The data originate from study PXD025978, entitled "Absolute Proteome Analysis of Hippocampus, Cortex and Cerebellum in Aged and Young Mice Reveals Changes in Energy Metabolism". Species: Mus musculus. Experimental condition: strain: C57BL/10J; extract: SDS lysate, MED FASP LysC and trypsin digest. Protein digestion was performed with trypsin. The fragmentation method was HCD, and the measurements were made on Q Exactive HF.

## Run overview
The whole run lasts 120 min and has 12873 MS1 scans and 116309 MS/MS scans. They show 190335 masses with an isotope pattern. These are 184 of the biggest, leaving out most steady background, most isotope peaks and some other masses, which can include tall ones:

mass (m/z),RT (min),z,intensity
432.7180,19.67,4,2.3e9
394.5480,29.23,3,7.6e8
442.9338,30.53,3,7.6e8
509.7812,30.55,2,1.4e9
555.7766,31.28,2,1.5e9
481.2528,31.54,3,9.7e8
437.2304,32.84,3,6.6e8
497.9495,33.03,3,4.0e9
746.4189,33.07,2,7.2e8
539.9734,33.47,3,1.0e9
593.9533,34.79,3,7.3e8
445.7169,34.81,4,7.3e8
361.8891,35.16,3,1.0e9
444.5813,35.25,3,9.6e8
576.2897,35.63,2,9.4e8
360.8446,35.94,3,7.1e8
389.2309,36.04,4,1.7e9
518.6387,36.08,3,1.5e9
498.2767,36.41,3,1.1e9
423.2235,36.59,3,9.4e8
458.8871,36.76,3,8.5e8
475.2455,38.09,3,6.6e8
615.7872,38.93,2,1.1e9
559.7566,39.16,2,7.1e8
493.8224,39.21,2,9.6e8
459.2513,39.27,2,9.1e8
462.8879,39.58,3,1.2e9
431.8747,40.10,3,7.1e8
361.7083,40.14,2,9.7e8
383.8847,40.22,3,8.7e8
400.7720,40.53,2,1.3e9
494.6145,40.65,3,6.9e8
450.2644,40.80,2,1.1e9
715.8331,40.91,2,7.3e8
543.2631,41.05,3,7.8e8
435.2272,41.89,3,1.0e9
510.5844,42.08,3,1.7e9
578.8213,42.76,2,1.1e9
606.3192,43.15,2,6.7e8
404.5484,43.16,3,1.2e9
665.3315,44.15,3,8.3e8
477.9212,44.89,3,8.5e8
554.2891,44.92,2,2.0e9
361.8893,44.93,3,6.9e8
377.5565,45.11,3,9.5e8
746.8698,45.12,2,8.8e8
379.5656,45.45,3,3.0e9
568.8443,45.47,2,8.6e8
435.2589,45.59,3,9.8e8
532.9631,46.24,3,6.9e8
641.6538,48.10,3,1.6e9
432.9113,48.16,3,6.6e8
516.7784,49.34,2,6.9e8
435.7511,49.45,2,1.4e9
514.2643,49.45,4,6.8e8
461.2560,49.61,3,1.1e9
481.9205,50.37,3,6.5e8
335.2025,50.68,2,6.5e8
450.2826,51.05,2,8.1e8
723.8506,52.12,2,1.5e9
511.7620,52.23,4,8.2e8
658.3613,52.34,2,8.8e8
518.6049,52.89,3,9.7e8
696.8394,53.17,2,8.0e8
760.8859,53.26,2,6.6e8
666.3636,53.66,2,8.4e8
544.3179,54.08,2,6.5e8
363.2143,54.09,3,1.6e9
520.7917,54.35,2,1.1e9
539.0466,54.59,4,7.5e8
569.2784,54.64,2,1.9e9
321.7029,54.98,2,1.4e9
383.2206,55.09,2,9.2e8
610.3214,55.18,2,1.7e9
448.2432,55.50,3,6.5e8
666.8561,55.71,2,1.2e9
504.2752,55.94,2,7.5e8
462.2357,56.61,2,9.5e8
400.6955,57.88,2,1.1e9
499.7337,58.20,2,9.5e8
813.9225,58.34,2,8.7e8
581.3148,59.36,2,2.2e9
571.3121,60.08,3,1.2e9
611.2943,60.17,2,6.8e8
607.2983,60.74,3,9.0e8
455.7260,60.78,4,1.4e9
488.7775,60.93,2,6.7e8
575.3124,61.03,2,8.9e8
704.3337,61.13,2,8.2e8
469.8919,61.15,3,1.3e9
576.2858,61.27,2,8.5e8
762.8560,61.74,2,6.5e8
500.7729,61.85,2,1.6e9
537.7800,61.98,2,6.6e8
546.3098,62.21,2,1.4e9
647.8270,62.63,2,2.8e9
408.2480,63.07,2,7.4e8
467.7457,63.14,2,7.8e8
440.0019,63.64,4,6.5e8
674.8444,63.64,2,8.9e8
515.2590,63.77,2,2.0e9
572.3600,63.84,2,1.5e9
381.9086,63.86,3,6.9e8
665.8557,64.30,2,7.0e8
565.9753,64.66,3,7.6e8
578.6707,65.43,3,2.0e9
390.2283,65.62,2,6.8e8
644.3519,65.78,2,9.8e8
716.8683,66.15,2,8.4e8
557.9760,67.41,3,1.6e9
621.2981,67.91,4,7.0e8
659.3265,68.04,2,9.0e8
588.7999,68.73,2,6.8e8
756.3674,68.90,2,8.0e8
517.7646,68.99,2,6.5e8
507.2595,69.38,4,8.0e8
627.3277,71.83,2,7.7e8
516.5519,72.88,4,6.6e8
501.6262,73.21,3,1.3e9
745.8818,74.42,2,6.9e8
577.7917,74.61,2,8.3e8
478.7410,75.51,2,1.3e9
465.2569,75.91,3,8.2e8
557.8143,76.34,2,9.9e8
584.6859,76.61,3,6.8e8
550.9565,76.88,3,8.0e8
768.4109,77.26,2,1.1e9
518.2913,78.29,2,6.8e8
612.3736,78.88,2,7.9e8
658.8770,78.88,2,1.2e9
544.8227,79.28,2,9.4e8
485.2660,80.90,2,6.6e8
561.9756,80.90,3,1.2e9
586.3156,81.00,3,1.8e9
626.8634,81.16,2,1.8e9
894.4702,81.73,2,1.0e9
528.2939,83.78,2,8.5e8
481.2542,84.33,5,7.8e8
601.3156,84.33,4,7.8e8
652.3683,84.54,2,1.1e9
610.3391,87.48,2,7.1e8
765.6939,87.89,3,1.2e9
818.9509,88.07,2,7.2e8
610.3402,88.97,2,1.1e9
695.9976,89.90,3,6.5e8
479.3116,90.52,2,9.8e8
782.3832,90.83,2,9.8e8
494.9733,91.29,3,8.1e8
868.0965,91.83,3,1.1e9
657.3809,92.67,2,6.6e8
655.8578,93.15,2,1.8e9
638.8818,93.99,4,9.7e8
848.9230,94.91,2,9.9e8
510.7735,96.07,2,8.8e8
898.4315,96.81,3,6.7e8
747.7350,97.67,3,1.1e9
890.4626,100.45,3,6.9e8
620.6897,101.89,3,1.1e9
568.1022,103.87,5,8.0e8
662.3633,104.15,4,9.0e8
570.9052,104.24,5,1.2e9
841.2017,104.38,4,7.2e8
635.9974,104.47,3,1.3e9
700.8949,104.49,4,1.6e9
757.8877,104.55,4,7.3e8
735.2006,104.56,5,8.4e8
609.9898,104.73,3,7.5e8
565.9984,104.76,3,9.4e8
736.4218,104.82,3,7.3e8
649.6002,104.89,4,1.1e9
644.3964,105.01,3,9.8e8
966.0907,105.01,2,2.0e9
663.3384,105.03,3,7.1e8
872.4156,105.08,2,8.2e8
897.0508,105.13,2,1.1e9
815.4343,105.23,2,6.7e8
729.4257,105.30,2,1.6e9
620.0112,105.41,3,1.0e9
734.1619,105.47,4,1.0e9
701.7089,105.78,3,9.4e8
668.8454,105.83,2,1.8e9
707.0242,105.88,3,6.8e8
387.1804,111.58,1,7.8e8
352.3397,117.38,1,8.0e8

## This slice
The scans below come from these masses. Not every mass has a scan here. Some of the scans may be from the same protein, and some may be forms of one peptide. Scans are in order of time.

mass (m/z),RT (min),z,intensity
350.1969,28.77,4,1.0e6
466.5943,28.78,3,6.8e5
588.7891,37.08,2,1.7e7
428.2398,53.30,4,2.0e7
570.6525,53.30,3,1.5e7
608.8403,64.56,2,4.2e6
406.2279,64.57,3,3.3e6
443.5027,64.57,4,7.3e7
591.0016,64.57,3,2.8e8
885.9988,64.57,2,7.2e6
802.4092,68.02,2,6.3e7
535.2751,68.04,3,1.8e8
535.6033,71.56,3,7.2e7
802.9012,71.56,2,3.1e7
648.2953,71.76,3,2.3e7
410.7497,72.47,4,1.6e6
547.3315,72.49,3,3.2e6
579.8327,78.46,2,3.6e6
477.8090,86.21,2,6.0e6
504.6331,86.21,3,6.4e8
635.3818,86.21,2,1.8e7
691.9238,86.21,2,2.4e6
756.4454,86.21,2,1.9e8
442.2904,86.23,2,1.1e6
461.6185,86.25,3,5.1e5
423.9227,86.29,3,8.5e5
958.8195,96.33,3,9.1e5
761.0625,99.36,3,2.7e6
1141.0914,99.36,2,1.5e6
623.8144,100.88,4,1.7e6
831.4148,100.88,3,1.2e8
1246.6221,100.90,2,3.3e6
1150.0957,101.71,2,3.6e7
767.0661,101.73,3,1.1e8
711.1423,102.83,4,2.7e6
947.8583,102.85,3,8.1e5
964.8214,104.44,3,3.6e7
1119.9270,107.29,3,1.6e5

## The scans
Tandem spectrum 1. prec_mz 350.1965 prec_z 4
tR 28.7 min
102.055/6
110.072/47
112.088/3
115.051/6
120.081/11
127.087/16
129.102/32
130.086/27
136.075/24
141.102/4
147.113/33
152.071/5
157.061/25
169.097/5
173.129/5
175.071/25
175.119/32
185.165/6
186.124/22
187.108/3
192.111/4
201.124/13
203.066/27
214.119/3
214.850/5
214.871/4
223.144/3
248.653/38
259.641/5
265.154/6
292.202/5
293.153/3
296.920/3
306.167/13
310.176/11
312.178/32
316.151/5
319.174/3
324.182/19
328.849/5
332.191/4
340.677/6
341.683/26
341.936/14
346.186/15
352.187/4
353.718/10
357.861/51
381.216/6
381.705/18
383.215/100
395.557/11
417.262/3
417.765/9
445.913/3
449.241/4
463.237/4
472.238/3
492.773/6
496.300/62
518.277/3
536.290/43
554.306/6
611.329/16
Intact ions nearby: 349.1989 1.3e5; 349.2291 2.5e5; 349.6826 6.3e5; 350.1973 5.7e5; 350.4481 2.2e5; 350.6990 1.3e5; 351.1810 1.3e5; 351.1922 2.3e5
Best hit: NVLSNRPVHAYK
ID confidence: 99%
Interpreted peaks: 110.07 is Imm-H, 112.09 is Imm-R-17, 129.10 is y1-18, 130.09 is y1-17, 136.08 is Imm-Y, 147.11 is y1, 186.12 is a2, 214.12 is b2, 259.64 is y4^2, 293.15 is y2-17, 296.92 is y10^4, 310.18 is y2, 328.85 is y8^3, 357.86 is y9^3, 381.22 is y3, 395.56 is y10^3, 492.77 is y8^2, 518.28 is y4, 536.29 is y9^2

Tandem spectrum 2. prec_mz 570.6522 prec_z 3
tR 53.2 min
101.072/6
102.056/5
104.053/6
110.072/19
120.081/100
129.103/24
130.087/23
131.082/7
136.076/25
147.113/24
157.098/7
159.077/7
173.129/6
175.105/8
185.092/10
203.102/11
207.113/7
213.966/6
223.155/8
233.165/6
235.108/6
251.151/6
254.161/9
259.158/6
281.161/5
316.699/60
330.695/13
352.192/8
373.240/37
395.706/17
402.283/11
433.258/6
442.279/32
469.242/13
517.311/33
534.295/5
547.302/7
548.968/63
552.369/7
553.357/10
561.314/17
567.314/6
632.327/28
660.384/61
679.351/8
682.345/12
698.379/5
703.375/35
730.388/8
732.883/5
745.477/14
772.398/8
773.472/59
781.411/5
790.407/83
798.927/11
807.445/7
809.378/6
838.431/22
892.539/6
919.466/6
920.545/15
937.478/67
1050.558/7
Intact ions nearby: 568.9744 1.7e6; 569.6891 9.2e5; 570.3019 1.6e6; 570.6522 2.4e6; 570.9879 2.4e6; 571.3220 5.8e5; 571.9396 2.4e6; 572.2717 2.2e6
Best hit: LYRQVLFSADDRVK
ID confidence: 99%
Interpreted peaks: 101.07 is Imm-Q, 120.08 is Imm-F, 129.10 is y1-18, 130.09 is y1-17, 131.08 is internal SA-28, 136.08 is Imm-Y, 147.11 is y1, 159.08 is internal SA, 207.11 is internal FS-28, 235.11 is internal FS, 259.16 is y4^2, 281.16 is b4^2, 330.70 is b5^2, 352.19 is y6^2, 395.71 is y7^2, 402.28 is y3, 433.26 is b3, 469.24 is y8^2, 517.31 is y4, 547.30 is internal YRQV, 561.31 is b4, 660.38 is b5, 703.38 is y6, 732.88 is b12^2, 745.48 is a6, 772.40 is y7-18, 773.47 is b6, 790.41 is y7, 798.93 is y13^2, 892.54 is a7, 919.47 is y8-18, 920.55 is b7, 937.48 is y8, 1050.56 is y9

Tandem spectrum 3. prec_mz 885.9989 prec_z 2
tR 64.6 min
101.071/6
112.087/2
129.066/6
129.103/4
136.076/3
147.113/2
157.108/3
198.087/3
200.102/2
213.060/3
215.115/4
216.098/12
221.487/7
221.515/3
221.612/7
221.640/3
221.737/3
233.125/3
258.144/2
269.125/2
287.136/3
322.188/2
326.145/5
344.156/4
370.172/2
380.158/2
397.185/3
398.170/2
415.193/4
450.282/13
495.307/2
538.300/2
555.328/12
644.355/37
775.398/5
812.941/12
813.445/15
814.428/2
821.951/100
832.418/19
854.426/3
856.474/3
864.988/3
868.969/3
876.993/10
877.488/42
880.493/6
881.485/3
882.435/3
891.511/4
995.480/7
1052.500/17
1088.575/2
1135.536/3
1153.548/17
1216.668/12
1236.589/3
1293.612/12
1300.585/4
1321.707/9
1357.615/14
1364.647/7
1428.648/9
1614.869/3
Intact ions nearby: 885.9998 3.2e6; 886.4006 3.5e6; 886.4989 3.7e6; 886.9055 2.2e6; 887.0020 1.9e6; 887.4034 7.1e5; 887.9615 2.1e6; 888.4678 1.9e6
Best hit: RVVAEPVELAQEFRK
ID confidence: 90%
Interpreted peaks: 101.07 is Imm-Q, 112.09 is Imm-R-17, 129.10 is y1-18, 147.11 is y1, 450.28 is y3, 538.30 is b5-17, 555.33 is b5, 812.94 is b14^2, 813.45 is b14^2+i, 876.99 is precursor-18^2, 877.49 is precursor-17^2, 880.49 is b8, 891.51 is y7, 1216.67 is y10, 1321.71 is b12, 1614.87 is y14
Probably co-isolated: GASQAGM(ox)TGYGMPRQIM, charge 2, m/z 886.40; its peaks: 129.07 is b2, 216.10 is b3, 344.16 is b4, 415.19 is b5, 644.36 is y5, 775.40 is y6, 832.42 is y7, 995.48 is y8, 1052.50 is y9, 1153.55 is y10, 1300.59 is y11, 1357.62 is y12, 1428.65 is y13

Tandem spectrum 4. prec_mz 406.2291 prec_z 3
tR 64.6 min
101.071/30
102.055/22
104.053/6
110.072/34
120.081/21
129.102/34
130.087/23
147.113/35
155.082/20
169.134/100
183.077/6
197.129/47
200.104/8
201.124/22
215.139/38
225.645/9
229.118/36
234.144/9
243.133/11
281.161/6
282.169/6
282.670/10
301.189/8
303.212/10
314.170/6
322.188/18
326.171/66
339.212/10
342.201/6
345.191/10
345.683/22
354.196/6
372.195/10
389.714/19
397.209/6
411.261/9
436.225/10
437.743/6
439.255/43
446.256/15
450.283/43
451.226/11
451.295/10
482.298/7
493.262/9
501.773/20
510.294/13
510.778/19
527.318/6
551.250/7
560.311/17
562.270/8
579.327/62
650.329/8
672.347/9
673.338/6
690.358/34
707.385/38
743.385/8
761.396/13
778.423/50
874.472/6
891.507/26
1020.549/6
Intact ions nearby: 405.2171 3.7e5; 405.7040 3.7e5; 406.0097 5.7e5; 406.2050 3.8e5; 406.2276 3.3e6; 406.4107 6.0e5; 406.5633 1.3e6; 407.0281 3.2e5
Compared with scan 3, this peptide measures about 554.32 Da lighter. The two peak together, so the shorter may have broken off the longer in the ion source. Recurring here: that scan's y1, y3 and y7. Moved by the same mass: scan 3's b8 to 326.17 (b3 here).
Best hit: PVELAQEFRK
ID confidence: 99%
Interpreted peaks: 101.07 is Imm-Q, 102.06 is Imm-E, 120.08 is Imm-F, 129.10 is y1-18, 130.09 is y1-17, 147.11 is y1, 169.13 is a2, 197.13 is b2, 200.10 is internal AQ, 201.12 is internal VE-28, 215.14 is internal EL-28, 225.65 is y3^2, 229.12 is internal VE, 243.13 is internal EL, 281.16 is y4-18^2, 303.21 is y2, 314.17 is internal ELA, 326.17 is b3, 342.20 is internal VEL, 345.19 is y5-18^2, 345.68 is y5-17^2, 354.20 is y5^2, 389.71 is y6^2, 411.26 is a4, 437.74 is y7-17^2, 439.26 is b4, 446.26 is y7^2, 450.28 is y3, 482.30 is a5, 501.77 is y8-18^2, 510.29 is b5, 510.78 is y8^2, 560.31 is y9^2, 579.33 is y4, 690.36 is y5-17, 707.39 is y5, 761.40 is y6-17, 778.42 is y6, 874.47 is y7-17, 891.51 is y7, 1020.55 is y8

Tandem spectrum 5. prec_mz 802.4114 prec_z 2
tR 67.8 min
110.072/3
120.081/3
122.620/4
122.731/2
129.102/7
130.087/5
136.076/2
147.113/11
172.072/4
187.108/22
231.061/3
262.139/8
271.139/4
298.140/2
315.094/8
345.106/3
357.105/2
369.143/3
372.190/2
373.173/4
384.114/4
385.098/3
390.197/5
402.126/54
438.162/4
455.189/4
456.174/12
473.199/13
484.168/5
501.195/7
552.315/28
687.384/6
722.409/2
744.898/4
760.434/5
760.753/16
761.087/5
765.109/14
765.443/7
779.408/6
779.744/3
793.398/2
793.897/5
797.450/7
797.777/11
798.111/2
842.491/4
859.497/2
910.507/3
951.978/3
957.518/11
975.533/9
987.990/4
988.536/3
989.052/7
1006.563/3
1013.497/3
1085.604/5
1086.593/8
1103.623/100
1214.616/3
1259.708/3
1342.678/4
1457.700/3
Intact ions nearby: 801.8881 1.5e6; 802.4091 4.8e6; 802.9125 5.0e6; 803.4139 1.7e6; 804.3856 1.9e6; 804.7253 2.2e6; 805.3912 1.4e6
Best hit: DDNGVPFVRTIQDK
ID confidence: 99%
Interpreted peaks: 120.08 is Imm-F, 129.10 is y1-18, 130.09 is y1-17, 147.11 is y1, 172.07 is internal NG, 231.06 is b2, 262.14 is y2, 271.14 is internal NGV, 345.11 is b3, 372.19 is y3-18, 373.17 is y3-17, 384.11 is b4-18, 385.10 is b4-17, 390.20 is y3, 402.13 is b4, 473.20 is a5, 484.17 is b5-17, 501.20 is b5, 552.32 is y9^2, 687.38 is y12^2, 744.90 is y13^2, 760.43 is y6, 793.40 is precursor-18^2, 793.90 is precursor-17^2, 859.50 is y7, 1006.56 is y8, 1085.60 is y9-18, 1086.59 is y9-17, 1103.62 is y9, 1214.62 is b11, 1259.71 is y11, 1342.68 is b12, 1457.70 is b13

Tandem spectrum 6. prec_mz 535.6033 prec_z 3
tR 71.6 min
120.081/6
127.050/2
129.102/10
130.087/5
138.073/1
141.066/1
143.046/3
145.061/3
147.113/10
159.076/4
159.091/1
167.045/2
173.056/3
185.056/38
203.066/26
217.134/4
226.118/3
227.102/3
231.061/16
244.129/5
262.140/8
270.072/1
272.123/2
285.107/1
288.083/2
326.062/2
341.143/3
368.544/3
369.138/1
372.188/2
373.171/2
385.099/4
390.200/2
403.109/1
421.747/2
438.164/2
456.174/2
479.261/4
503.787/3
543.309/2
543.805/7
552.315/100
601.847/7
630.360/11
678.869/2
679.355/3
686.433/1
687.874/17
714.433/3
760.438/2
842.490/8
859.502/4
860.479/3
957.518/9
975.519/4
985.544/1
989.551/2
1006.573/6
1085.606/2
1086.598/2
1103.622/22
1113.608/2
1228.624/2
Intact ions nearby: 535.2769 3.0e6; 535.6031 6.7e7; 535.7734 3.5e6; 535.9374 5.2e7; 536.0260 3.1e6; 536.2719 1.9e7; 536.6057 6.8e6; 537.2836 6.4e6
Relative to scan 5, the neutral mass is about 0.98 Da heavier. Shared peaks include that scan's y1, y2, y3, y6, y7, y8, y9 and y9^2. Shifted by that mass, divided by the ion's charge: that scan's b4 to 403.11, y12^2 to 687.87.
Best hit: DDN(deam)GVPFVRTIQDK
ID confidence: 99%
Interpreted peaks: 120.08 is Imm-F, 129.10 is y1-18, 130.09 is y1-17, 145.06 is internal N(deam)G-28, 147.11 is y1, 173.06 is internal N(deam)G, 203.07 is a2, 231.06 is b2, 244.13 is y2-18, 262.14 is y2, 272.12 is internal N(deam)GV, 288.08 is internal DN(deam)G, 372.19 is y3-18, 373.17 is y3-17, 385.10 is b4-18, 390.20 is y3, 403.11 is b4, 503.79 is y8^2, 543.31 is y9-18^2, 543.81 is y9-17^2, 552.32 is y9^2, 601.85 is y10^2, 630.36 is y11^2, 678.87 is y12-18^2, 679.36 is y12-17^2, 687.87 is y12^2, 714.43 is internal PFVRTI, 760.44 is y6, 859.50 is y7, 989.55 is y8-17, 1006.57 is y8, 1085.61 is y9-18, 1086.60 is y9-17, 1103.62 is y9

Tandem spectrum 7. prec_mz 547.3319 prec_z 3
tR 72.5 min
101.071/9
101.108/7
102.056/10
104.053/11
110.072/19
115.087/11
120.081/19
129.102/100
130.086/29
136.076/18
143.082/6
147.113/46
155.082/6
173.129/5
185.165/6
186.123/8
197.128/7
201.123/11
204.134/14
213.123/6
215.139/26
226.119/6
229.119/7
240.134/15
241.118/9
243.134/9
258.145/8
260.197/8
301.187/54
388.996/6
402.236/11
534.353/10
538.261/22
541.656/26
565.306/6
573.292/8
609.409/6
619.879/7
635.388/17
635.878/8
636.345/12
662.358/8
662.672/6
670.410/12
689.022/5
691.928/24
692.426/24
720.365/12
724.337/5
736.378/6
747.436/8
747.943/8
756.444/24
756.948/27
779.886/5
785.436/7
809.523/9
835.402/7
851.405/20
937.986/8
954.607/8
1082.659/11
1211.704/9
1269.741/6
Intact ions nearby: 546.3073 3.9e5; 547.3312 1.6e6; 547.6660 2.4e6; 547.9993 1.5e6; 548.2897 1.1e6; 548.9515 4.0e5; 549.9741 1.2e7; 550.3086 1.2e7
Best hit: KELSDIALRIVTPGK
ID confidence: 99%
Interpreted peaks: 101.11 is a1, 102.06 is Imm-E, 129.10 is y1-18, 130.09 is y1-17, 147.11 is y1, 186.12 is y2-18, 204.13 is y2, 240.13 is b2-18, 241.12 is b2-17, 258.15 is b2, 301.19 is y3, 402.24 is y4, 534.35 is y10^2, 541.66 is precursor-17^3, 573.29 is b5, 619.88 is b11^2, 635.39 is y12^2, 670.41 is b12^2, 691.93 is y13^2, 692.43 is y13^2+i, 747.44 is b14^2, 747.94 is y14-17^2, 756.44 is y14^2, 756.95 is y14^2+i, 954.61 is y9, 1269.74 is y12

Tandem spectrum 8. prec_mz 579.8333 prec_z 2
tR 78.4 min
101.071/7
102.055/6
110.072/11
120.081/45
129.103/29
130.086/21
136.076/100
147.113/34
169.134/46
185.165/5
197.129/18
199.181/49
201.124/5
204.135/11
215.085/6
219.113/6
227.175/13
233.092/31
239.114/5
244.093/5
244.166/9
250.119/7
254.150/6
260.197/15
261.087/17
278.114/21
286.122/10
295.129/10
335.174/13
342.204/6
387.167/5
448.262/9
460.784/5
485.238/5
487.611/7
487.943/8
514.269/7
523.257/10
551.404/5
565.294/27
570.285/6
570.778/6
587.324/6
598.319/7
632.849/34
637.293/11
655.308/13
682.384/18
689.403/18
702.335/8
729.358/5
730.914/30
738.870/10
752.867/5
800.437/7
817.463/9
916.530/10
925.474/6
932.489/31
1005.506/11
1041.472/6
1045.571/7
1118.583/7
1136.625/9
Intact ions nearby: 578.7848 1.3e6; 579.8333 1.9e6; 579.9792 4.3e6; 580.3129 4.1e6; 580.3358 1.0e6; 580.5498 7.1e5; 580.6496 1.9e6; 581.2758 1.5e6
Best hit: LLDQGALLMGK
ID confidence: 99%
Interpreted peaks: 101.07 is Imm-Q, 129.10 is y1-18, 130.09 is y1-17, 147.11 is y1, 199.18 is a2, 204.14 is y2, 227.18 is b2, 335.17 is y3, 342.20 is b3, 448.26 is y4, 598.32 is b6, 689.40 is y7, 800.44 is y8-17, 817.46 is y8, 932.49 is y9, 1045.57 is y10

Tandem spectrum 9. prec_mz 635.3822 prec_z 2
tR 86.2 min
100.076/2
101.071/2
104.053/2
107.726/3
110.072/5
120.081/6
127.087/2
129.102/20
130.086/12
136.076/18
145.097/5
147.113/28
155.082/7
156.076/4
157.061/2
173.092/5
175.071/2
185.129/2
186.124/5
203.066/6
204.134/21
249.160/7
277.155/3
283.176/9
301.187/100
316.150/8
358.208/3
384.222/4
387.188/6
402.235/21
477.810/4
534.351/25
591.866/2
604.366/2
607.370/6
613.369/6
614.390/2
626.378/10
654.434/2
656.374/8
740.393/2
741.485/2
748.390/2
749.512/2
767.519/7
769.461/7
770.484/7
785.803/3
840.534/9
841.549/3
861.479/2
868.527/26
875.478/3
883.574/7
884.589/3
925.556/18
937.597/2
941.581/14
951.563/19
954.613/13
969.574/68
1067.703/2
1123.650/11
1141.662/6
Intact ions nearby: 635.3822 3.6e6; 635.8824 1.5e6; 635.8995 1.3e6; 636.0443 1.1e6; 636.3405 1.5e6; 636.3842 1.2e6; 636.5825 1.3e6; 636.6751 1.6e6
Compared with scan 7, the neutral mass is about 370.22 Da lighter. Shared peaks include that scan's y1, y2, y3, y4, y9 and y10^2. Moved by the same mass: that scan's b5 to 203.07 (b2 here).
Best hit: SDIALRIVTPGK
ID confidence: 99%
Interpreted peaks: 127.09 is internal PG-28, 129.10 is y1-18, 130.09 is y1-17, 147.11 is y1, 155.08 is internal PG, 175.07 is a2, 185.13 is internal IA, 186.12 is y2-18, 203.07 is b2, 204.13 is y2, 283.18 is y3-18, 301.19 is y3, 316.15 is b3, 384.22 is y4-18, 387.19 is b4, 402.24 is y4, 477.81 is y9^2, 534.35 is y10^2, 591.87 is y11^2, 614.39 is y6, 626.38 is precursor-18^2, 656.37 is b6, 769.46 is b7, 770.48 is y7, 840.53 is a8, 868.53 is b8, 883.57 is y8, 941.58 is a9, 951.56 is b9-18, 954.61 is y9, 969.57 is b9, 1067.70 is y10, 1123.65 is b11

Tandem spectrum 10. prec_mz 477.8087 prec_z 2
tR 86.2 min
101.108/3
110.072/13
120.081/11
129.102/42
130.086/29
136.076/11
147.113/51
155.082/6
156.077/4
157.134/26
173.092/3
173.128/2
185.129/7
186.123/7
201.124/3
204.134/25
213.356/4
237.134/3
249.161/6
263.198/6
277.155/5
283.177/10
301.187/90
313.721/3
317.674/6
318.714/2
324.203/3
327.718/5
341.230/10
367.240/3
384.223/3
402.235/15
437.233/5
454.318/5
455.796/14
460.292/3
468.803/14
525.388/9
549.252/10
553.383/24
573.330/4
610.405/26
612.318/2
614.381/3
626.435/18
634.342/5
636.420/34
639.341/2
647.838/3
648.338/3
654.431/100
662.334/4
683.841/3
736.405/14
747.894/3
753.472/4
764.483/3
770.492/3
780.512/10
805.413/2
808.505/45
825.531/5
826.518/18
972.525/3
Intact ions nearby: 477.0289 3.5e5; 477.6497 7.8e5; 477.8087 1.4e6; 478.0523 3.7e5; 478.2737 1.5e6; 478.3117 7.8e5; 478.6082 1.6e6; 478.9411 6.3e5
Compared with scan 9, the neutral mass is about 315.15 Da lighter. The two peak together, so the shorter may have broken off the longer in the ion source. Shared peaks include that scan's y1, y2, y3, y4 and y7. Shifted by that mass: scan 9's b6 to 341.23 (b3 here), b7 to 454.32 (b4 here), b8 to 553.38 (b5 here), b9 to 654.43 (b6 here), b11 to 808.51 (b8 here).
Best hit: ALRIVTPGK
ID confidence: 99%
Interpreted peaks: 101.11 is Imm-K, 129.10 is y1-18, 130.09 is y1-17, 147.11 is y1, 155.08 is internal PG, 157.13 is a2, 173.13 is internal VT-28, 185.13 is b2, 186.12 is y2-18, 201.12 is internal VT, 204.13 is y2, 283.18 is y3-18, 301.19 is y3, 318.71 is b6-18^2, 324.20 is b3-17, 327.72 is b6^2, 341.23 is b3, 367.24 is b7-18^2, 384.22 is y4-18, 402.24 is y4, 454.32 is b4, 468.80 is precursor-18^2, 525.39 is a5, 553.38 is b5, 626.44 is a6, 636.42 is b6-18, 654.43 is b6, 770.49 is y7, 780.51 is a8, 808.51 is b8

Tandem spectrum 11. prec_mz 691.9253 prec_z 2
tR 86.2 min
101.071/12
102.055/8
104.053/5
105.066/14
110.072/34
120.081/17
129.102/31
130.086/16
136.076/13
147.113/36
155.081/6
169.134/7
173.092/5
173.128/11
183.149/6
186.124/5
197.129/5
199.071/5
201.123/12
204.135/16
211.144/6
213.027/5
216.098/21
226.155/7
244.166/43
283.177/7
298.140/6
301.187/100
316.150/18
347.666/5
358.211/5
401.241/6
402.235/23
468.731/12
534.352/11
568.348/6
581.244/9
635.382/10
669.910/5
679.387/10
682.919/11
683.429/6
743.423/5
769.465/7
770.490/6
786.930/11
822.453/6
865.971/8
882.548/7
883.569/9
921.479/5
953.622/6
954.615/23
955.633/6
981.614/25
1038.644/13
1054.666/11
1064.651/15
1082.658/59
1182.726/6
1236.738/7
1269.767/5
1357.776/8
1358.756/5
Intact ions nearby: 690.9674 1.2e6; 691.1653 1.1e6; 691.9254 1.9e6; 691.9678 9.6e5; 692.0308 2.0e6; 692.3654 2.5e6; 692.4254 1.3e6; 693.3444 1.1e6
Compared with scan 9, the neutral mass is about 113.09 Da heavier. The two peak together, so the shorter may have broken off the longer in the ion source. Recurring here: scan 9's y1, y2, y3, y4, y7, y8, y9 and y10^2. Shifted by that mass: scan 9's b2 to 316.15 (b3 here), b6 to 769.47 (b7 here), b7 to 882.55 (b8 here), b8 to 981.61 (b9 here), b9 to 1082.66 (b10 here).
Best hit: LSDIALRIVTPGK
ID confidence: 99%
Interpreted peaks: 129.10 is y1-18, 130.09 is y1-17, 147.11 is y1, 155.08 is internal PG, 173.13 is a2, 186.12 is y2-18, 201.12 is b2, 204.14 is y2, 283.18 is y3-18, 298.14 is b3-18, 301.19 is y3, 316.15 is b3, 402.24 is y4, 534.35 is y10^2, 635.38 is y12^2, 682.92 is precursor-18^2, 769.47 is b7, 770.49 is y7, 882.55 is b8, 883.57 is y8, 953.62 is a9, 954.62 is y9, 981.61 is b9, 1054.67 is a10, 1064.65 is b10-18, 1082.66 is b10, 1182.73 is y11, 1236.74 is b12, 1269.77 is y12

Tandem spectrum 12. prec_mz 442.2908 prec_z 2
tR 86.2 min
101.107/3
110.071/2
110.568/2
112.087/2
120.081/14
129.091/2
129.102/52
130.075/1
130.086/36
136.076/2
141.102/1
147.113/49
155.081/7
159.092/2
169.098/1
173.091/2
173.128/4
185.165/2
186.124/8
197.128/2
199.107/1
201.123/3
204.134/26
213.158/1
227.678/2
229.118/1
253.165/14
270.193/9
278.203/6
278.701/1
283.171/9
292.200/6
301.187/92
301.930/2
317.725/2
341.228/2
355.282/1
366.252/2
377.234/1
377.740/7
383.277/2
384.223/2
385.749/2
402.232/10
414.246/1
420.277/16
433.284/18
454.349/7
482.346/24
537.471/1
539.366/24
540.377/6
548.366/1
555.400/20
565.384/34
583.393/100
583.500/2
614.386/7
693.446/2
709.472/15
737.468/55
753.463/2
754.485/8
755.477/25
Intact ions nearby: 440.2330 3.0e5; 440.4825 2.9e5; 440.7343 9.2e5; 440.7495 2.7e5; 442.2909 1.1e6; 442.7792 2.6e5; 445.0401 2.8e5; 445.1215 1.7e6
Relative to scan 10, the neutral mass is about 71.04 Da lighter. The two peak together, so the shorter may have broken off the longer in the ion source. The peaks in common include scan 10's y1, y2, y3 and y4. Moved by the same mass, divided by the ion's charge: that scan's b3 to 270.19 (b2 here), b4 to 383.28 (b3 here), b5 to 482.35 (b4 here), b6 to 583.39 (b5 here), b6^2 to 292.20 (b5^2 here).
Best hit: LRIVTPGK
ID confidence: 99%
Interpreted peaks: 101.11 is Imm-K, 112.09 is Imm-R-17, 129.10 is y1-18, 130.09 is y1-17, 147.11 is y1, 155.08 is internal PG, 173.13 is internal VT-28, 185.17 is internal IV-28, 186.12 is y2-18, 199.11 is internal TP, 201.12 is internal VT, 204.13 is y2, 213.16 is internal IV, 253.17 is b2-17, 270.19 is b2, 292.20 is b5^2, 301.19 is y3, 355.28 is a3, 366.25 is b3-17, 377.23 is y7-17^2, 383.28 is b3, 384.22 is y4-18, 385.75 is y7^2, 402.23 is y4, 433.28 is precursor-18^2, 454.35 is a4, 482.35 is b4, 555.40 is a5, 565.38 is b5-18, 583.39 is b5, 614.39 is y6, 709.47 is a7, 737.47 is b7, 753.46 is y7-17

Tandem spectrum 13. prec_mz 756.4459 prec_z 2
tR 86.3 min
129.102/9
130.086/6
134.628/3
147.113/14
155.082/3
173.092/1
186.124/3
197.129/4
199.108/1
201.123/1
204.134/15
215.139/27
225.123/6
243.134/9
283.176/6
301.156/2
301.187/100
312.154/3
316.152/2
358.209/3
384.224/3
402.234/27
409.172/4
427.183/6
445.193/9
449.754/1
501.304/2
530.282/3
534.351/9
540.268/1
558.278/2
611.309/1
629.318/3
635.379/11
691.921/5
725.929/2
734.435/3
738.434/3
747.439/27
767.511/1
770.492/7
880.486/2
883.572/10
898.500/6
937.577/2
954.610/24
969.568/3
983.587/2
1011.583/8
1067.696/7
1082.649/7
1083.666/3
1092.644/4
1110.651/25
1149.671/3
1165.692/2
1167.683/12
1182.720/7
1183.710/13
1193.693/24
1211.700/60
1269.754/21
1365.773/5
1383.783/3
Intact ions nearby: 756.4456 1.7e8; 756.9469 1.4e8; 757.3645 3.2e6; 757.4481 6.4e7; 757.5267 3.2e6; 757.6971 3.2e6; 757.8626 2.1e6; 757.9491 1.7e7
Relative to scan 7, this peptide measures about 128.10 Da lighter. The peaks in common include scan 7's y2, y3, y4, y9, y10^2, y12, y12^2 and y13^2. Shifted by that mass: that scan's b5 to 445.19 (b4 here).
Best hit: ELSDIALRIVTPGK
ID confidence: 99%
Interpreted peaks: 129.10 is y1-18, 130.09 is y1-17, 147.11 is y1, 155.08 is internal PG, 186.12 is y2-18, 199.11 is internal TP, 201.12 is internal LS, 204.13 is y2, 215.14 is a2, 225.12 is b2-18, 243.13 is b2, 283.18 is y3-18, 301.19 is y3, 312.15 is b3-18, 316.15 is internal LSD, 384.22 is y4-18, 402.23 is y4, 427.18 is b4-18, 445.19 is b4, 449.75 is b8^2, 501.30 is y5, 530.28 is a5, 534.35 is y10^2, 540.27 is b5-18, 558.28 is b5, 611.31 is b6-18, 629.32 is b6, 635.38 is y12^2, 691.92 is y13^2, 747.44 is precursor-18^2, 770.49 is y7, 880.49 is b8-18, 883.57 is y8, 898.50 is b8, 937.58 is y9-17, 954.61 is y9, 983.59 is a9, 1011.58 is b9, 1067.70 is y10, 1092.64 is b10-18, 1110.65 is b10, 1165.69 is y11-17, 1182.72 is y11, 1183.71 is a11, 1193.69 is b11-18, 1211.70 is b11, 1269.75 is y12, 1365.77 is b13

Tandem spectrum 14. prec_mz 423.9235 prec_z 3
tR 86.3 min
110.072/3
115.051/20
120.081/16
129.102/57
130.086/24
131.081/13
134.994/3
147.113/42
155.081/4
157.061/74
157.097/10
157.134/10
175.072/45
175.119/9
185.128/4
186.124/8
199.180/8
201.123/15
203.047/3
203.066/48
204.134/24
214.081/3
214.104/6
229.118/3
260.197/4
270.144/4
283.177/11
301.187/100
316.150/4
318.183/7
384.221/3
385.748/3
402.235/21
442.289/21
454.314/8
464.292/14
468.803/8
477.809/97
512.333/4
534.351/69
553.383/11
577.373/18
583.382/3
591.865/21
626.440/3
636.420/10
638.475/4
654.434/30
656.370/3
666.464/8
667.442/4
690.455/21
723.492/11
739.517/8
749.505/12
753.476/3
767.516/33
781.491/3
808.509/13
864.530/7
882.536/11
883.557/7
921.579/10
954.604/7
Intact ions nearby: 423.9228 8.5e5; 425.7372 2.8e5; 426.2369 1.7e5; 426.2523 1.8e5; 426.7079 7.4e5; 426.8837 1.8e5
The same neutral mass as scan 9, in a different charge state and at about the same time. Shared peaks include that scan's y1, y2, y3, y4, y9, y9^2, y10^2 and y11^2.
Best hit: SDIALRIVTPGK
ID confidence: 99%
Interpreted peaks: 129.10 is y1-18, 130.09 is y1-17, 147.11 is y1, 155.08 is internal PG, 157.13 is internal IA-28, 175.07 is a2, 185.13 is internal IA, 186.12 is y2-18, 201.12 is internal VT, 203.07 is b2, 204.13 is y2, 229.12 is internal DI, 283.18 is y3-18, 301.19 is y3, 316.15 is b3, 384.22 is y4-18, 385.75 is y7^2, 402.24 is y4, 442.29 is y8^2, 454.31 is internal IALR, 468.80 is y9-18^2, 477.81 is y9^2, 534.35 is y10^2, 591.87 is y11^2, 656.37 is b6, 954.60 is y9

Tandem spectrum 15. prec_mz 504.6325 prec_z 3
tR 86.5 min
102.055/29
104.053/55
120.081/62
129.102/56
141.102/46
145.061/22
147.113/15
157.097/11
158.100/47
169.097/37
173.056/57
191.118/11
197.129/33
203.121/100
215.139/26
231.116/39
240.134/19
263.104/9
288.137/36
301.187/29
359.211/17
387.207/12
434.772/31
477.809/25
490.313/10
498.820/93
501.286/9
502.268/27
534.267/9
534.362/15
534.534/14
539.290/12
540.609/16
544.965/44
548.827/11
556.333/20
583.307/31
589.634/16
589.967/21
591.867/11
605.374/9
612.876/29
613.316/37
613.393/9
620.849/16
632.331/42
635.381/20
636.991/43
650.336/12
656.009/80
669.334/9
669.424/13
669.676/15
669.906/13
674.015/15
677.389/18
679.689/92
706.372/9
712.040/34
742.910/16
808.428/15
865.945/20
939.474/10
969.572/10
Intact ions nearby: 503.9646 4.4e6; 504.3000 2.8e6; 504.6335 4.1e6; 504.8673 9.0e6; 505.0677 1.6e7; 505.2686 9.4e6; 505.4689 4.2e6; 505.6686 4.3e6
The same neutral mass as scan 13, in a different charge state and at about the same time. Shared peaks include that scan's y1, y3 and y12^2.
Best hit: ELSDIALRIVTPGK
ID confidence: 90%
Interpreted peaks: 102.06 is a1, 129.10 is y1-18, 147.11 is y1, 215.14 is a2, 301.19 is y3, 477.81 is y9^2, 591.87 is y11^2, 635.38 is y12^2

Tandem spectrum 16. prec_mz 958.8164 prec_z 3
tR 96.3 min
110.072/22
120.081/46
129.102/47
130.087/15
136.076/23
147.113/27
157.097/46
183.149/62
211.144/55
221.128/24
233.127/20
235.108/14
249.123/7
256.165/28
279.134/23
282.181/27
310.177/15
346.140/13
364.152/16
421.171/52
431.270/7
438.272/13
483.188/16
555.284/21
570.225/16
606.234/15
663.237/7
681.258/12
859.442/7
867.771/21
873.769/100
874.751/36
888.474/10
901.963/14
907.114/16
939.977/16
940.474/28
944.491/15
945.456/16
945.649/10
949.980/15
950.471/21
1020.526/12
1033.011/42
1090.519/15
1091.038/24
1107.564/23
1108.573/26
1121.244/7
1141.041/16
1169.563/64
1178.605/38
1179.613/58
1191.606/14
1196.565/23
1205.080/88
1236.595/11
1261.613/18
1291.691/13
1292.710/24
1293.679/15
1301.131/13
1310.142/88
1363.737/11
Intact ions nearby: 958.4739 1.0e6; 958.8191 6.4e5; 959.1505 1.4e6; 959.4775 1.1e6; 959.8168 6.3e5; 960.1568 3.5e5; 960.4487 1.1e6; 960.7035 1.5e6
Best hit: GVVPLAGTDGETTTQGLD(-h2o)GLLERCAQYK
ID confidence: 10%
Not ruled out: GVVPLAGTDGET(-h2o)TTQGLDGLLERCAQYK - 5%; GVVPLAGTDGETT(-h2o)TQGLDGLLERCAQYK - 5%; GVVPLAGTDGETTT(-h2o)QGLDGLLERCAQYK - 5%
Interpreted peaks (first sequence): 129.10 is a2, 130.09 is y1-17, 136.08 is Imm-Y, 147.11 is y1, 157.10 is b2, 256.17 is b3, 282.18 is internal PLA, 310.18 is y2, 873.77 is y25^3, 939.98 is y17^2, 940.47 is y17^2+i, 1033.01 is y19^2, 1090.52 is y20^2, 1141.04 is y21^2, 1169.56 is y22^2, 1196.57 is y23-17^2, 1205.08 is y23^2, 1261.61 is y24^2, 1301.13 is y25-18^2, 1310.14 is y25^2

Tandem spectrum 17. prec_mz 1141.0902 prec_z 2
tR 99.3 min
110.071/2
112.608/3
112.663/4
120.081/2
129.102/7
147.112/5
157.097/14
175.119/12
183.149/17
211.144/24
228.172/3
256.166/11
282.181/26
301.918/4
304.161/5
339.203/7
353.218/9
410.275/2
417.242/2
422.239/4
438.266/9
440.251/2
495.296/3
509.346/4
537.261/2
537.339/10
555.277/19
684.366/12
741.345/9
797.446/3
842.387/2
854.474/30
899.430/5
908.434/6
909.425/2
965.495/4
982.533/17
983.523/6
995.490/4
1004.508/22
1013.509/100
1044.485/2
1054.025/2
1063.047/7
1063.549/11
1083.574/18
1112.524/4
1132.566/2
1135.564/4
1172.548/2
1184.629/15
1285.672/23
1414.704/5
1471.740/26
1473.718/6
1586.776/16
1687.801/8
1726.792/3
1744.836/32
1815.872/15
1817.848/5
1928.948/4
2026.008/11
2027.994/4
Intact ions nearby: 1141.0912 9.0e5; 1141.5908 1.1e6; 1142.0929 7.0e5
Best hit: GVVPLAGTDGETTTQGLD(-h2o)GLLER
ID confidence: 85%
Interpreted peaks: 129.10 is a2, 157.10 is b2, 175.12 is y1, 183.15 is internal PL-28, 211.14 is internal PL, 228.17 is a3, 256.17 is b3, 282.18 is internal PLA, 304.16 is y2, 339.20 is internal PLAG, 353.22 is b4, 417.24 is y3, 440.25 is internal PLAGT, 509.35 is a6, 537.34 is b6, 555.28 is internal PLAGTD, 684.37 is y6, 797.45 is y7, 854.47 is y8, 899.43 is y18-18^2, 908.43 is y18^2, 965.50 is y9-17, 982.53 is y9, 1004.51 is y20-18^2, 1013.51 is y20^2, 1054.03 is y21-18^2, 1063.05 is y21^2, 1063.55 is y21^2+i, 1083.57 is y10, 1132.57 is precursor-17^2, 1184.63 is y11, 1285.67 is y12, 1414.70 is y13, 1471.74 is y14, 1586.78 is y15, 1687.80 is y16, 1744.84 is y17, 1815.87 is y18, 1928.95 is y19, 2026.01 is y20

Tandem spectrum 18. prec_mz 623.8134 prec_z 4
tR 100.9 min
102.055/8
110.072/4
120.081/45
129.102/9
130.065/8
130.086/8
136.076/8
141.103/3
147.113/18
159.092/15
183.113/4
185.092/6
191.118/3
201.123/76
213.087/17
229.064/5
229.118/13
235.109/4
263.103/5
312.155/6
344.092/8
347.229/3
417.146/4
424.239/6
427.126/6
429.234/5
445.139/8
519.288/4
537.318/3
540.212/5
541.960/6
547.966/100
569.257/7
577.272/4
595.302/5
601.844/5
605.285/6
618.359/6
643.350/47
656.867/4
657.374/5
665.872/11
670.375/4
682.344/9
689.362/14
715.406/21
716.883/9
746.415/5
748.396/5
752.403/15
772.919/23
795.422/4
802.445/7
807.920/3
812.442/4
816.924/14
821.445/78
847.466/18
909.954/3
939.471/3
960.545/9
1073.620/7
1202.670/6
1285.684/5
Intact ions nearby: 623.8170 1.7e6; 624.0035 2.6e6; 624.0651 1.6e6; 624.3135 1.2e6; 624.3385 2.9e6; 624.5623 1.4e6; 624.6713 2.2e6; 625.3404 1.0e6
Best hit: FDLNSPWEAFPAYRQPPESLK
ID confidence: 99%
Interpreted peaks: 102.06 is Imm-E, 120.08 is Imm-F, 129.10 is y1-18, 130.09 is y1-17, 136.08 is Imm-Y, 147.11 is y1, 159.09 is Imm-W, 235.11 is a2, 263.10 is b2, 347.23 is y3, 429.23 is y11^3, 643.35 is y11^2, 670.38 is y6, 716.88 is y12^2, 752.40 is y13^2, 807.92 is y14-18^2, 816.92 is y14^2, 909.95 is y15^2, 1285.68 is y11
Probably co-isolated: DLPDVQELITQVRSEK, charge 3, m/z 624.00; its peaks: 229.12 is b2, 519.29 is y4, 618.36 is y5, 746.42 is y6, 847.47 is y7, 960.55 is y8, 1202.67 is y10

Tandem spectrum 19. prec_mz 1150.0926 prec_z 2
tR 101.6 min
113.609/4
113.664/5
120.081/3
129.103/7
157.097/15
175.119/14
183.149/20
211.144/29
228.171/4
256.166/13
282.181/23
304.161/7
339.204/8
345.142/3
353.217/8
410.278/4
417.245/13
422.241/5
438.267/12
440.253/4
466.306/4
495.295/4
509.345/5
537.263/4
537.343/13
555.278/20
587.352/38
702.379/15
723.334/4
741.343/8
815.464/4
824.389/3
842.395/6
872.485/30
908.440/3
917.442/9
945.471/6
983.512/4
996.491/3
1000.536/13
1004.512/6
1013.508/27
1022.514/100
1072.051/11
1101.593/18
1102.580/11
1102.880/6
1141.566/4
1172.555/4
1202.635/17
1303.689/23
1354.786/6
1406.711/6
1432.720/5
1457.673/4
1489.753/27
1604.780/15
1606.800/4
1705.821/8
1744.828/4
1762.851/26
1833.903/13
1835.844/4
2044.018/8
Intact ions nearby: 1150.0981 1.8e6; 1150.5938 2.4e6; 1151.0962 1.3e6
Relative to scan 17, the neutral mass is about 18.00 Da heavier. Recurring here: that scan's b2, b3, b4, b6, y1, y2 and y3. Shifted by that mass: scan 17's y6 to 702.38, y7 to 815.46, y8 to 872.49, y9 to 1000.54, y10 to 1101.59.
Best hit: GVVPLAGTDGETTTQGLDGLLER
ID confidence: 99%
Interpreted peaks: 129.10 is a2, 157.10 is b2, 175.12 is y1, 183.15 is internal PL-28, 211.14 is internal PL, 228.17 is a3, 256.17 is b3, 282.18 is internal PLA, 304.16 is y2, 339.20 is internal PLAG, 345.14 is internal AGTD, 353.22 is b4, 417.25 is y3, 440.25 is internal PLAGT, 466.31 is b5, 509.35 is a6, 537.34 is b6, 555.28 is internal PLAGTD, 587.35 is y5, 702.38 is y6, 815.46 is y7, 872.49 is y8, 908.44 is y18-18^2, 917.44 is y18^2, 983.51 is y9-17, 996.49 is b11, 1000.54 is y9, 1013.51 is y20-18^2, 1022.51 is y20^2, 1072.05 is y21^2, 1101.59 is y10, 1141.57 is precursor-17^2, 1202.64 is y11, 1303.69 is y12, 1432.72 is y13, 1489.75 is y14, 1604.78 is y15, 1705.82 is y16, 1744.83 is y17-18, 1762.85 is y17, 1833.90 is y18, 2044.02 is y20

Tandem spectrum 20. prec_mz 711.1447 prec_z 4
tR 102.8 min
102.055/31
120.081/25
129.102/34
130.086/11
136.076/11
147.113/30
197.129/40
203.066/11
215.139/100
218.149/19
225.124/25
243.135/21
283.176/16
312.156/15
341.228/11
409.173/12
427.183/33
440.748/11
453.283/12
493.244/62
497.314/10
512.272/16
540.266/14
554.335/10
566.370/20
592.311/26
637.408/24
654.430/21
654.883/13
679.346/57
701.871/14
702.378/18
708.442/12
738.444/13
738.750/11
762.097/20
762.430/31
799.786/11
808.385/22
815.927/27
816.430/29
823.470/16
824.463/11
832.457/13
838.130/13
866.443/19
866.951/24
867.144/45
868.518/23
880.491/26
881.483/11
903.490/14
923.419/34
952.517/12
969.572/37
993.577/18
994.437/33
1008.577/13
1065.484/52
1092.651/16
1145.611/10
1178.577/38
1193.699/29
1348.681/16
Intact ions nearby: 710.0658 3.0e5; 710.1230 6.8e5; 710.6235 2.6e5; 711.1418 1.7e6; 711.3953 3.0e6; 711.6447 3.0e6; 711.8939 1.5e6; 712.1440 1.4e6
Best hit: ELSDIALRIVTPGKGILAADESVGSMAK
ID confidence: 99%
Interpreted peaks: 102.06 is a1, 129.10 is y1-18, 130.09 is y1-17, 147.11 is y1, 203.07 is internal SD, 215.14 is a2, 218.15 is y2, 225.12 is b2-18, 243.14 is b2, 283.18 is internal PGK, 312.16 is b3-18, 341.23 is internal ALR, 427.18 is b4-18, 440.75 is b8-18^2, 453.28 is internal PGKGI, 493.24 is y5, 540.27 is b5-18, 566.37 is internal PGKGIL, 592.31 is y6, 654.88 is b12^2, 679.35 is y7, 738.44 is b14-18^2, 762.10 is y23^3, 762.43 is y23^3+i, 799.79 is y24^3, 808.39 is y8, 815.93 is y17^2, 816.43 is y17^2+i, 823.47 is b16-18^2, 838.13 is y25^3, 866.44 is y18^2, 866.95 is y18^2+i, 867.14 is y26^3, 880.49 is b8-18, 881.48 is b8-17, 923.42 is y9, 993.58 is b9-18, 994.44 is y10, 1008.58 is b20-18^2, 1065.48 is y11, 1092.65 is b10-18, 1178.58 is y12, 1193.70 is b11-18, 1348.68 is y14

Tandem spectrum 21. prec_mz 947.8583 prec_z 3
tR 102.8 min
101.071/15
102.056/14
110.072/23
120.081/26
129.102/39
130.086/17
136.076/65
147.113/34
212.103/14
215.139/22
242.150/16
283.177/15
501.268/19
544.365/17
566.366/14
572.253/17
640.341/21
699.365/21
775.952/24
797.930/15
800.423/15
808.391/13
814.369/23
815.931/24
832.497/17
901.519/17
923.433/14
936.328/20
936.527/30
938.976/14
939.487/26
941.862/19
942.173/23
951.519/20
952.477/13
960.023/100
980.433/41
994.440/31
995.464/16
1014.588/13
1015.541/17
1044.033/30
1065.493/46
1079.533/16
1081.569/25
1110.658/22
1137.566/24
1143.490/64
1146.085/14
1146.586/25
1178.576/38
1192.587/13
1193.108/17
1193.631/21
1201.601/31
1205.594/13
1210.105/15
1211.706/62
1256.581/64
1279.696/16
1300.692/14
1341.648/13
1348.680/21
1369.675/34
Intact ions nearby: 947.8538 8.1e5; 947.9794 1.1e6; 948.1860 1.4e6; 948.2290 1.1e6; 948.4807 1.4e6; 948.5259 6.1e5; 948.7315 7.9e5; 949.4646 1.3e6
The same neutral mass as scan 20, in a different charge state and at about the same time. Shared peaks include that scan's y1, y8, y11, y12, y14 and y17^2.
Best hit: ELSDIALRIVTPGKGILAADESVGSMAK
ID confidence: 90%
Interpreted peaks: 102.06 is a1, 129.10 is y1-18, 130.09 is y1-17, 147.11 is y1, 215.14 is a2, 283.18 is internal PGK, 566.37 is internal PGKGIL, 775.95 is b15^2, 808.39 is y8, 815.93 is y17^2, 832.50 is b16^2, 942.17 is precursor-17^3, 1065.49 is y11, 1110.66 is b10, 1178.58 is y12, 1211.71 is b11, 1348.68 is y14

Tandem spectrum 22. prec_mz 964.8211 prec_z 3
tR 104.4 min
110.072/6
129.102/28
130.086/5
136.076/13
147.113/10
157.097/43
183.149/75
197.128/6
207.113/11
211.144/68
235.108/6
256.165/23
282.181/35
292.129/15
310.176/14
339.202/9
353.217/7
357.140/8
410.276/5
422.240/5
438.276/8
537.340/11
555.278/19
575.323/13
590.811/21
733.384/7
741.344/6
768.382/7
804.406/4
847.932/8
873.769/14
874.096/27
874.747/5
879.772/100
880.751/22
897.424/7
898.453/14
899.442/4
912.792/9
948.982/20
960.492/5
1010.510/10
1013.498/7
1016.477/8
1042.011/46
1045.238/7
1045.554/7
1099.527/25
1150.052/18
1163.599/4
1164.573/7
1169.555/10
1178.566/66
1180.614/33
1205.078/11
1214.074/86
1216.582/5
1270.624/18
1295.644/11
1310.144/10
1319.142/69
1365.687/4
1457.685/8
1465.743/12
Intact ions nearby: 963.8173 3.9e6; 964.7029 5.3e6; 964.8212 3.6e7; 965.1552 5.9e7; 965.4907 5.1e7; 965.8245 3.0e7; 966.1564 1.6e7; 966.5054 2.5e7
Compared with scan 19, this peptide measures about 593.27 Da heavier. Recurring here: that scan's b2, b3, b4 and b6. Moved by the same mass: that scan's y1 to 768.38 (y6 here), y2 to 897.42 (y7 here), y3 to 1010.51 (y8 here), y5 to 1180.61 (y10 here), y6 to 1295.64 (y11 here).
Best hit: GVVPLAGTDGETTTQGLDGLLERCAQYK
ID confidence: 99%
Interpreted peaks: 129.10 is a2, 130.09 is y1-17, 136.08 is Imm-Y, 147.11 is y1, 157.10 is b2, 183.15 is internal PL-28, 197.13 is internal VP, 211.14 is internal PL, 256.17 is b3, 282.18 is internal PLA, 292.13 is internal QY, 310.18 is y2, 339.20 is internal PLAG, 353.22 is b4, 537.34 is b6, 555.28 is internal PLAGTD, 590.81 is y10^2, 733.38 is y13^2, 768.38 is y6, 847.93 is y15^2, 879.77 is y25^3, 897.42 is y7, 898.45 is y16^2, 912.79 is y26^3, 948.98 is y17^2, 1010.51 is y8, 1013.50 is y18^2, 1042.01 is y19^2, 1099.53 is y20^2, 1150.05 is y21^2, 1163.60 is y10-17, 1169.56 is y22-18^2, 1178.57 is y22^2, 1180.61 is y10, 1205.08 is y23-18^2, 1214.07 is y23^2, 1270.62 is y24^2, 1295.64 is y11, 1310.14 is y25-18^2, 1319.14 is y25^2, 1465.74 is y13

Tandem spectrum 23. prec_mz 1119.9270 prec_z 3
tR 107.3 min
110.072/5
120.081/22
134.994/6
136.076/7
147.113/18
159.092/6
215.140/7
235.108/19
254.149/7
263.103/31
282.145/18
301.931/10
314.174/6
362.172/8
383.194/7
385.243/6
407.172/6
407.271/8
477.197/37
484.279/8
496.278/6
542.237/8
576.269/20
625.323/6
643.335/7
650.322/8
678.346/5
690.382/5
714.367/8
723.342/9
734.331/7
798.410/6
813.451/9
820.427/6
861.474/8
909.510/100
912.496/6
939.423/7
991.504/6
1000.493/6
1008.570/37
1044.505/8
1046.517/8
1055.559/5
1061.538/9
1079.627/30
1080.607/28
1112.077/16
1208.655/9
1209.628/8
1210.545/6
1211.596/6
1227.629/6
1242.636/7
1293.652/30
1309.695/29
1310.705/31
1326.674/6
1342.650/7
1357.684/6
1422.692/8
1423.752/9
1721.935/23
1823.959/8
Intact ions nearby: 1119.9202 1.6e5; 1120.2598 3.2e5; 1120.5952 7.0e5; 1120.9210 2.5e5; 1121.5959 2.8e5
Best hit: DFVDVFESGVDVLLTPTTLTEAVPYLEFIK
ID confidence: 90%
Interpreted peaks: 120.08 is Imm-F, 136.08 is Imm-Y, 147.11 is y1, 215.14 is internal LT, 235.11 is a2, 263.10 is b2, 314.17 is internal VDV, 362.17 is b3, 407.27 is y3, 477.20 is b4, 496.28 is y8-17^2, 576.27 is b5, 643.34 is internal PTTLTE, 650.32 is internal PYLEF, 723.34 is b6, 861.47 is y15^2, 909.51 is y7, 939.42 is b8, 1008.57 is y8, 1079.63 is y9, 1208.66 is y10, 1210.55 is b11, 1309.70 is y11, 1310.71 is y11+i, 1422.69 is b13, 1721.94 is y15

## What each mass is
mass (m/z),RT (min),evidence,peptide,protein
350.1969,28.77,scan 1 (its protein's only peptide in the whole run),NVLSNRPVHAYK,Dvl1 (rests on one peptide)
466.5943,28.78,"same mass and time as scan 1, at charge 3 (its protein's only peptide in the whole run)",NVLSNRPVHAYK,Dvl1 (rests on one peptide)
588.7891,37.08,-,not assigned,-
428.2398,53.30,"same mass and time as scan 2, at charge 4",LYRQVLFSADDRVK,Aldoc
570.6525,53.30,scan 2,LYRQVLFSADDRVK,Aldoc
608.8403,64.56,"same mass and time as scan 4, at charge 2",PVELAQEFRK,Ndufs3
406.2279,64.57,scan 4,PVELAQEFRK,Ndufs3
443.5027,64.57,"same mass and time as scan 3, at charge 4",RVVAEPVELAQEFRK,Ndufs3
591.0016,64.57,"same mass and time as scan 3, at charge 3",RVVAEPVELAQEFRK,Ndufs3
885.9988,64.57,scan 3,RVVAEPVELAQEFRK,Ndufs3
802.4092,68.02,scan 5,DDNGVPFVRTIQDK,Aldoc
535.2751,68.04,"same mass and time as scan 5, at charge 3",DDNGVPFVRTIQDK,Aldoc
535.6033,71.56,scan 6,DDN(deam)GVPFVRTIQDK,Aldoc
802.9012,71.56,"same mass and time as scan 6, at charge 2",DDN(deam)GVPFVRTIQDK,Aldoc
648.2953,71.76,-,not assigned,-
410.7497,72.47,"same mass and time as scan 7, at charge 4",KELSDIALRIVTPGK,Aldoc
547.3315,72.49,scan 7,KELSDIALRIVTPGK,Aldoc
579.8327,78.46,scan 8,LLDQGALLMGK,Qrsl1
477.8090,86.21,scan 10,ALRIVTPGK,Aldoc
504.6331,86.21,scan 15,ELSDIALRIVTPGK,Aldoc
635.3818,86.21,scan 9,SDIALRIVTPGK,Aldoc
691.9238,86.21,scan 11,LSDIALRIVTPGK,Aldoc
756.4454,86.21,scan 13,ELSDIALRIVTPGK,Aldoc
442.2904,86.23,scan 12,LRIVTPGK,Aldoc
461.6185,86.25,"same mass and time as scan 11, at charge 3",LSDIALRIVTPGK,Aldoc
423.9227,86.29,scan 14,SDIALRIVTPGK,Aldoc
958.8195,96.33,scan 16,GVVPLAGTDGETTTQGLD(-h2o)GLLERCAQYK (only a guess),"Aldoc, if the peptide is right"
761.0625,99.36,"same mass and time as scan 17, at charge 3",GVVPLAGTDGETTTQGLD(-h2o)GLLER,Aldoc
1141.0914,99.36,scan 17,GVVPLAGTDGETTTQGLD(-h2o)GLLER,Aldoc
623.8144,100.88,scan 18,FDLNSPWEAFPAYRQPPESLK,Ndufs3
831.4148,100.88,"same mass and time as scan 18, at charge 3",FDLNSPWEAFPAYRQPPESLK,Ndufs3
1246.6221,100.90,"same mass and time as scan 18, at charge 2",FDLNSPWEAFPAYRQPPESLK,Ndufs3
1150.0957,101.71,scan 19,GVVPLAGTDGETTTQGLDGLLER,Aldoc
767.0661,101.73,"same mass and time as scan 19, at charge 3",GVVPLAGTDGETTTQGLDGLLER,Aldoc
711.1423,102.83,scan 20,ELSDIALRIVTPGKGILAADESVGSMAK,Aldoc
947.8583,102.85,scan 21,ELSDIALRIVTPGKGILAADESVGSMAK,Aldoc
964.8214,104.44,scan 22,GVVPLAGTDGETTTQGLDGLLERCAQYK,Aldoc
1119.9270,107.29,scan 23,DFVDVFESGVDVLLTPTTLTEAVPYLEFIK,Qrsl1

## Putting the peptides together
- Scans 2, 5, 6, 7, 9, 10, 11, 12, 13, 14, 15, 17, 19, 20, 21 and 22: 11 peptides of Fructose-bisphosphate aldolase C (Aldoc, P05063). These scans cover residues 14-42, 58-71, 88-101 and 112-139 of its 363 residues. Scan 16 may belong here too.
- Scans 3, 4 and 18: 3 peptides of NADH dehydrogenase [ubiquinone] iron-sulfur protein 3, mitochondrial (Ndufs3, Q9DCT2). These scans cover residues 217-252 of its 263 residues.
- Scans 8 and 23: 2 peptides of Glutamyl-tRNA(Gln) amidotransferase subunit A, mitochondrial (Qrsl1, Q9CZN8). These scans cover residues 108-118 and 402-431 of its 525 residues.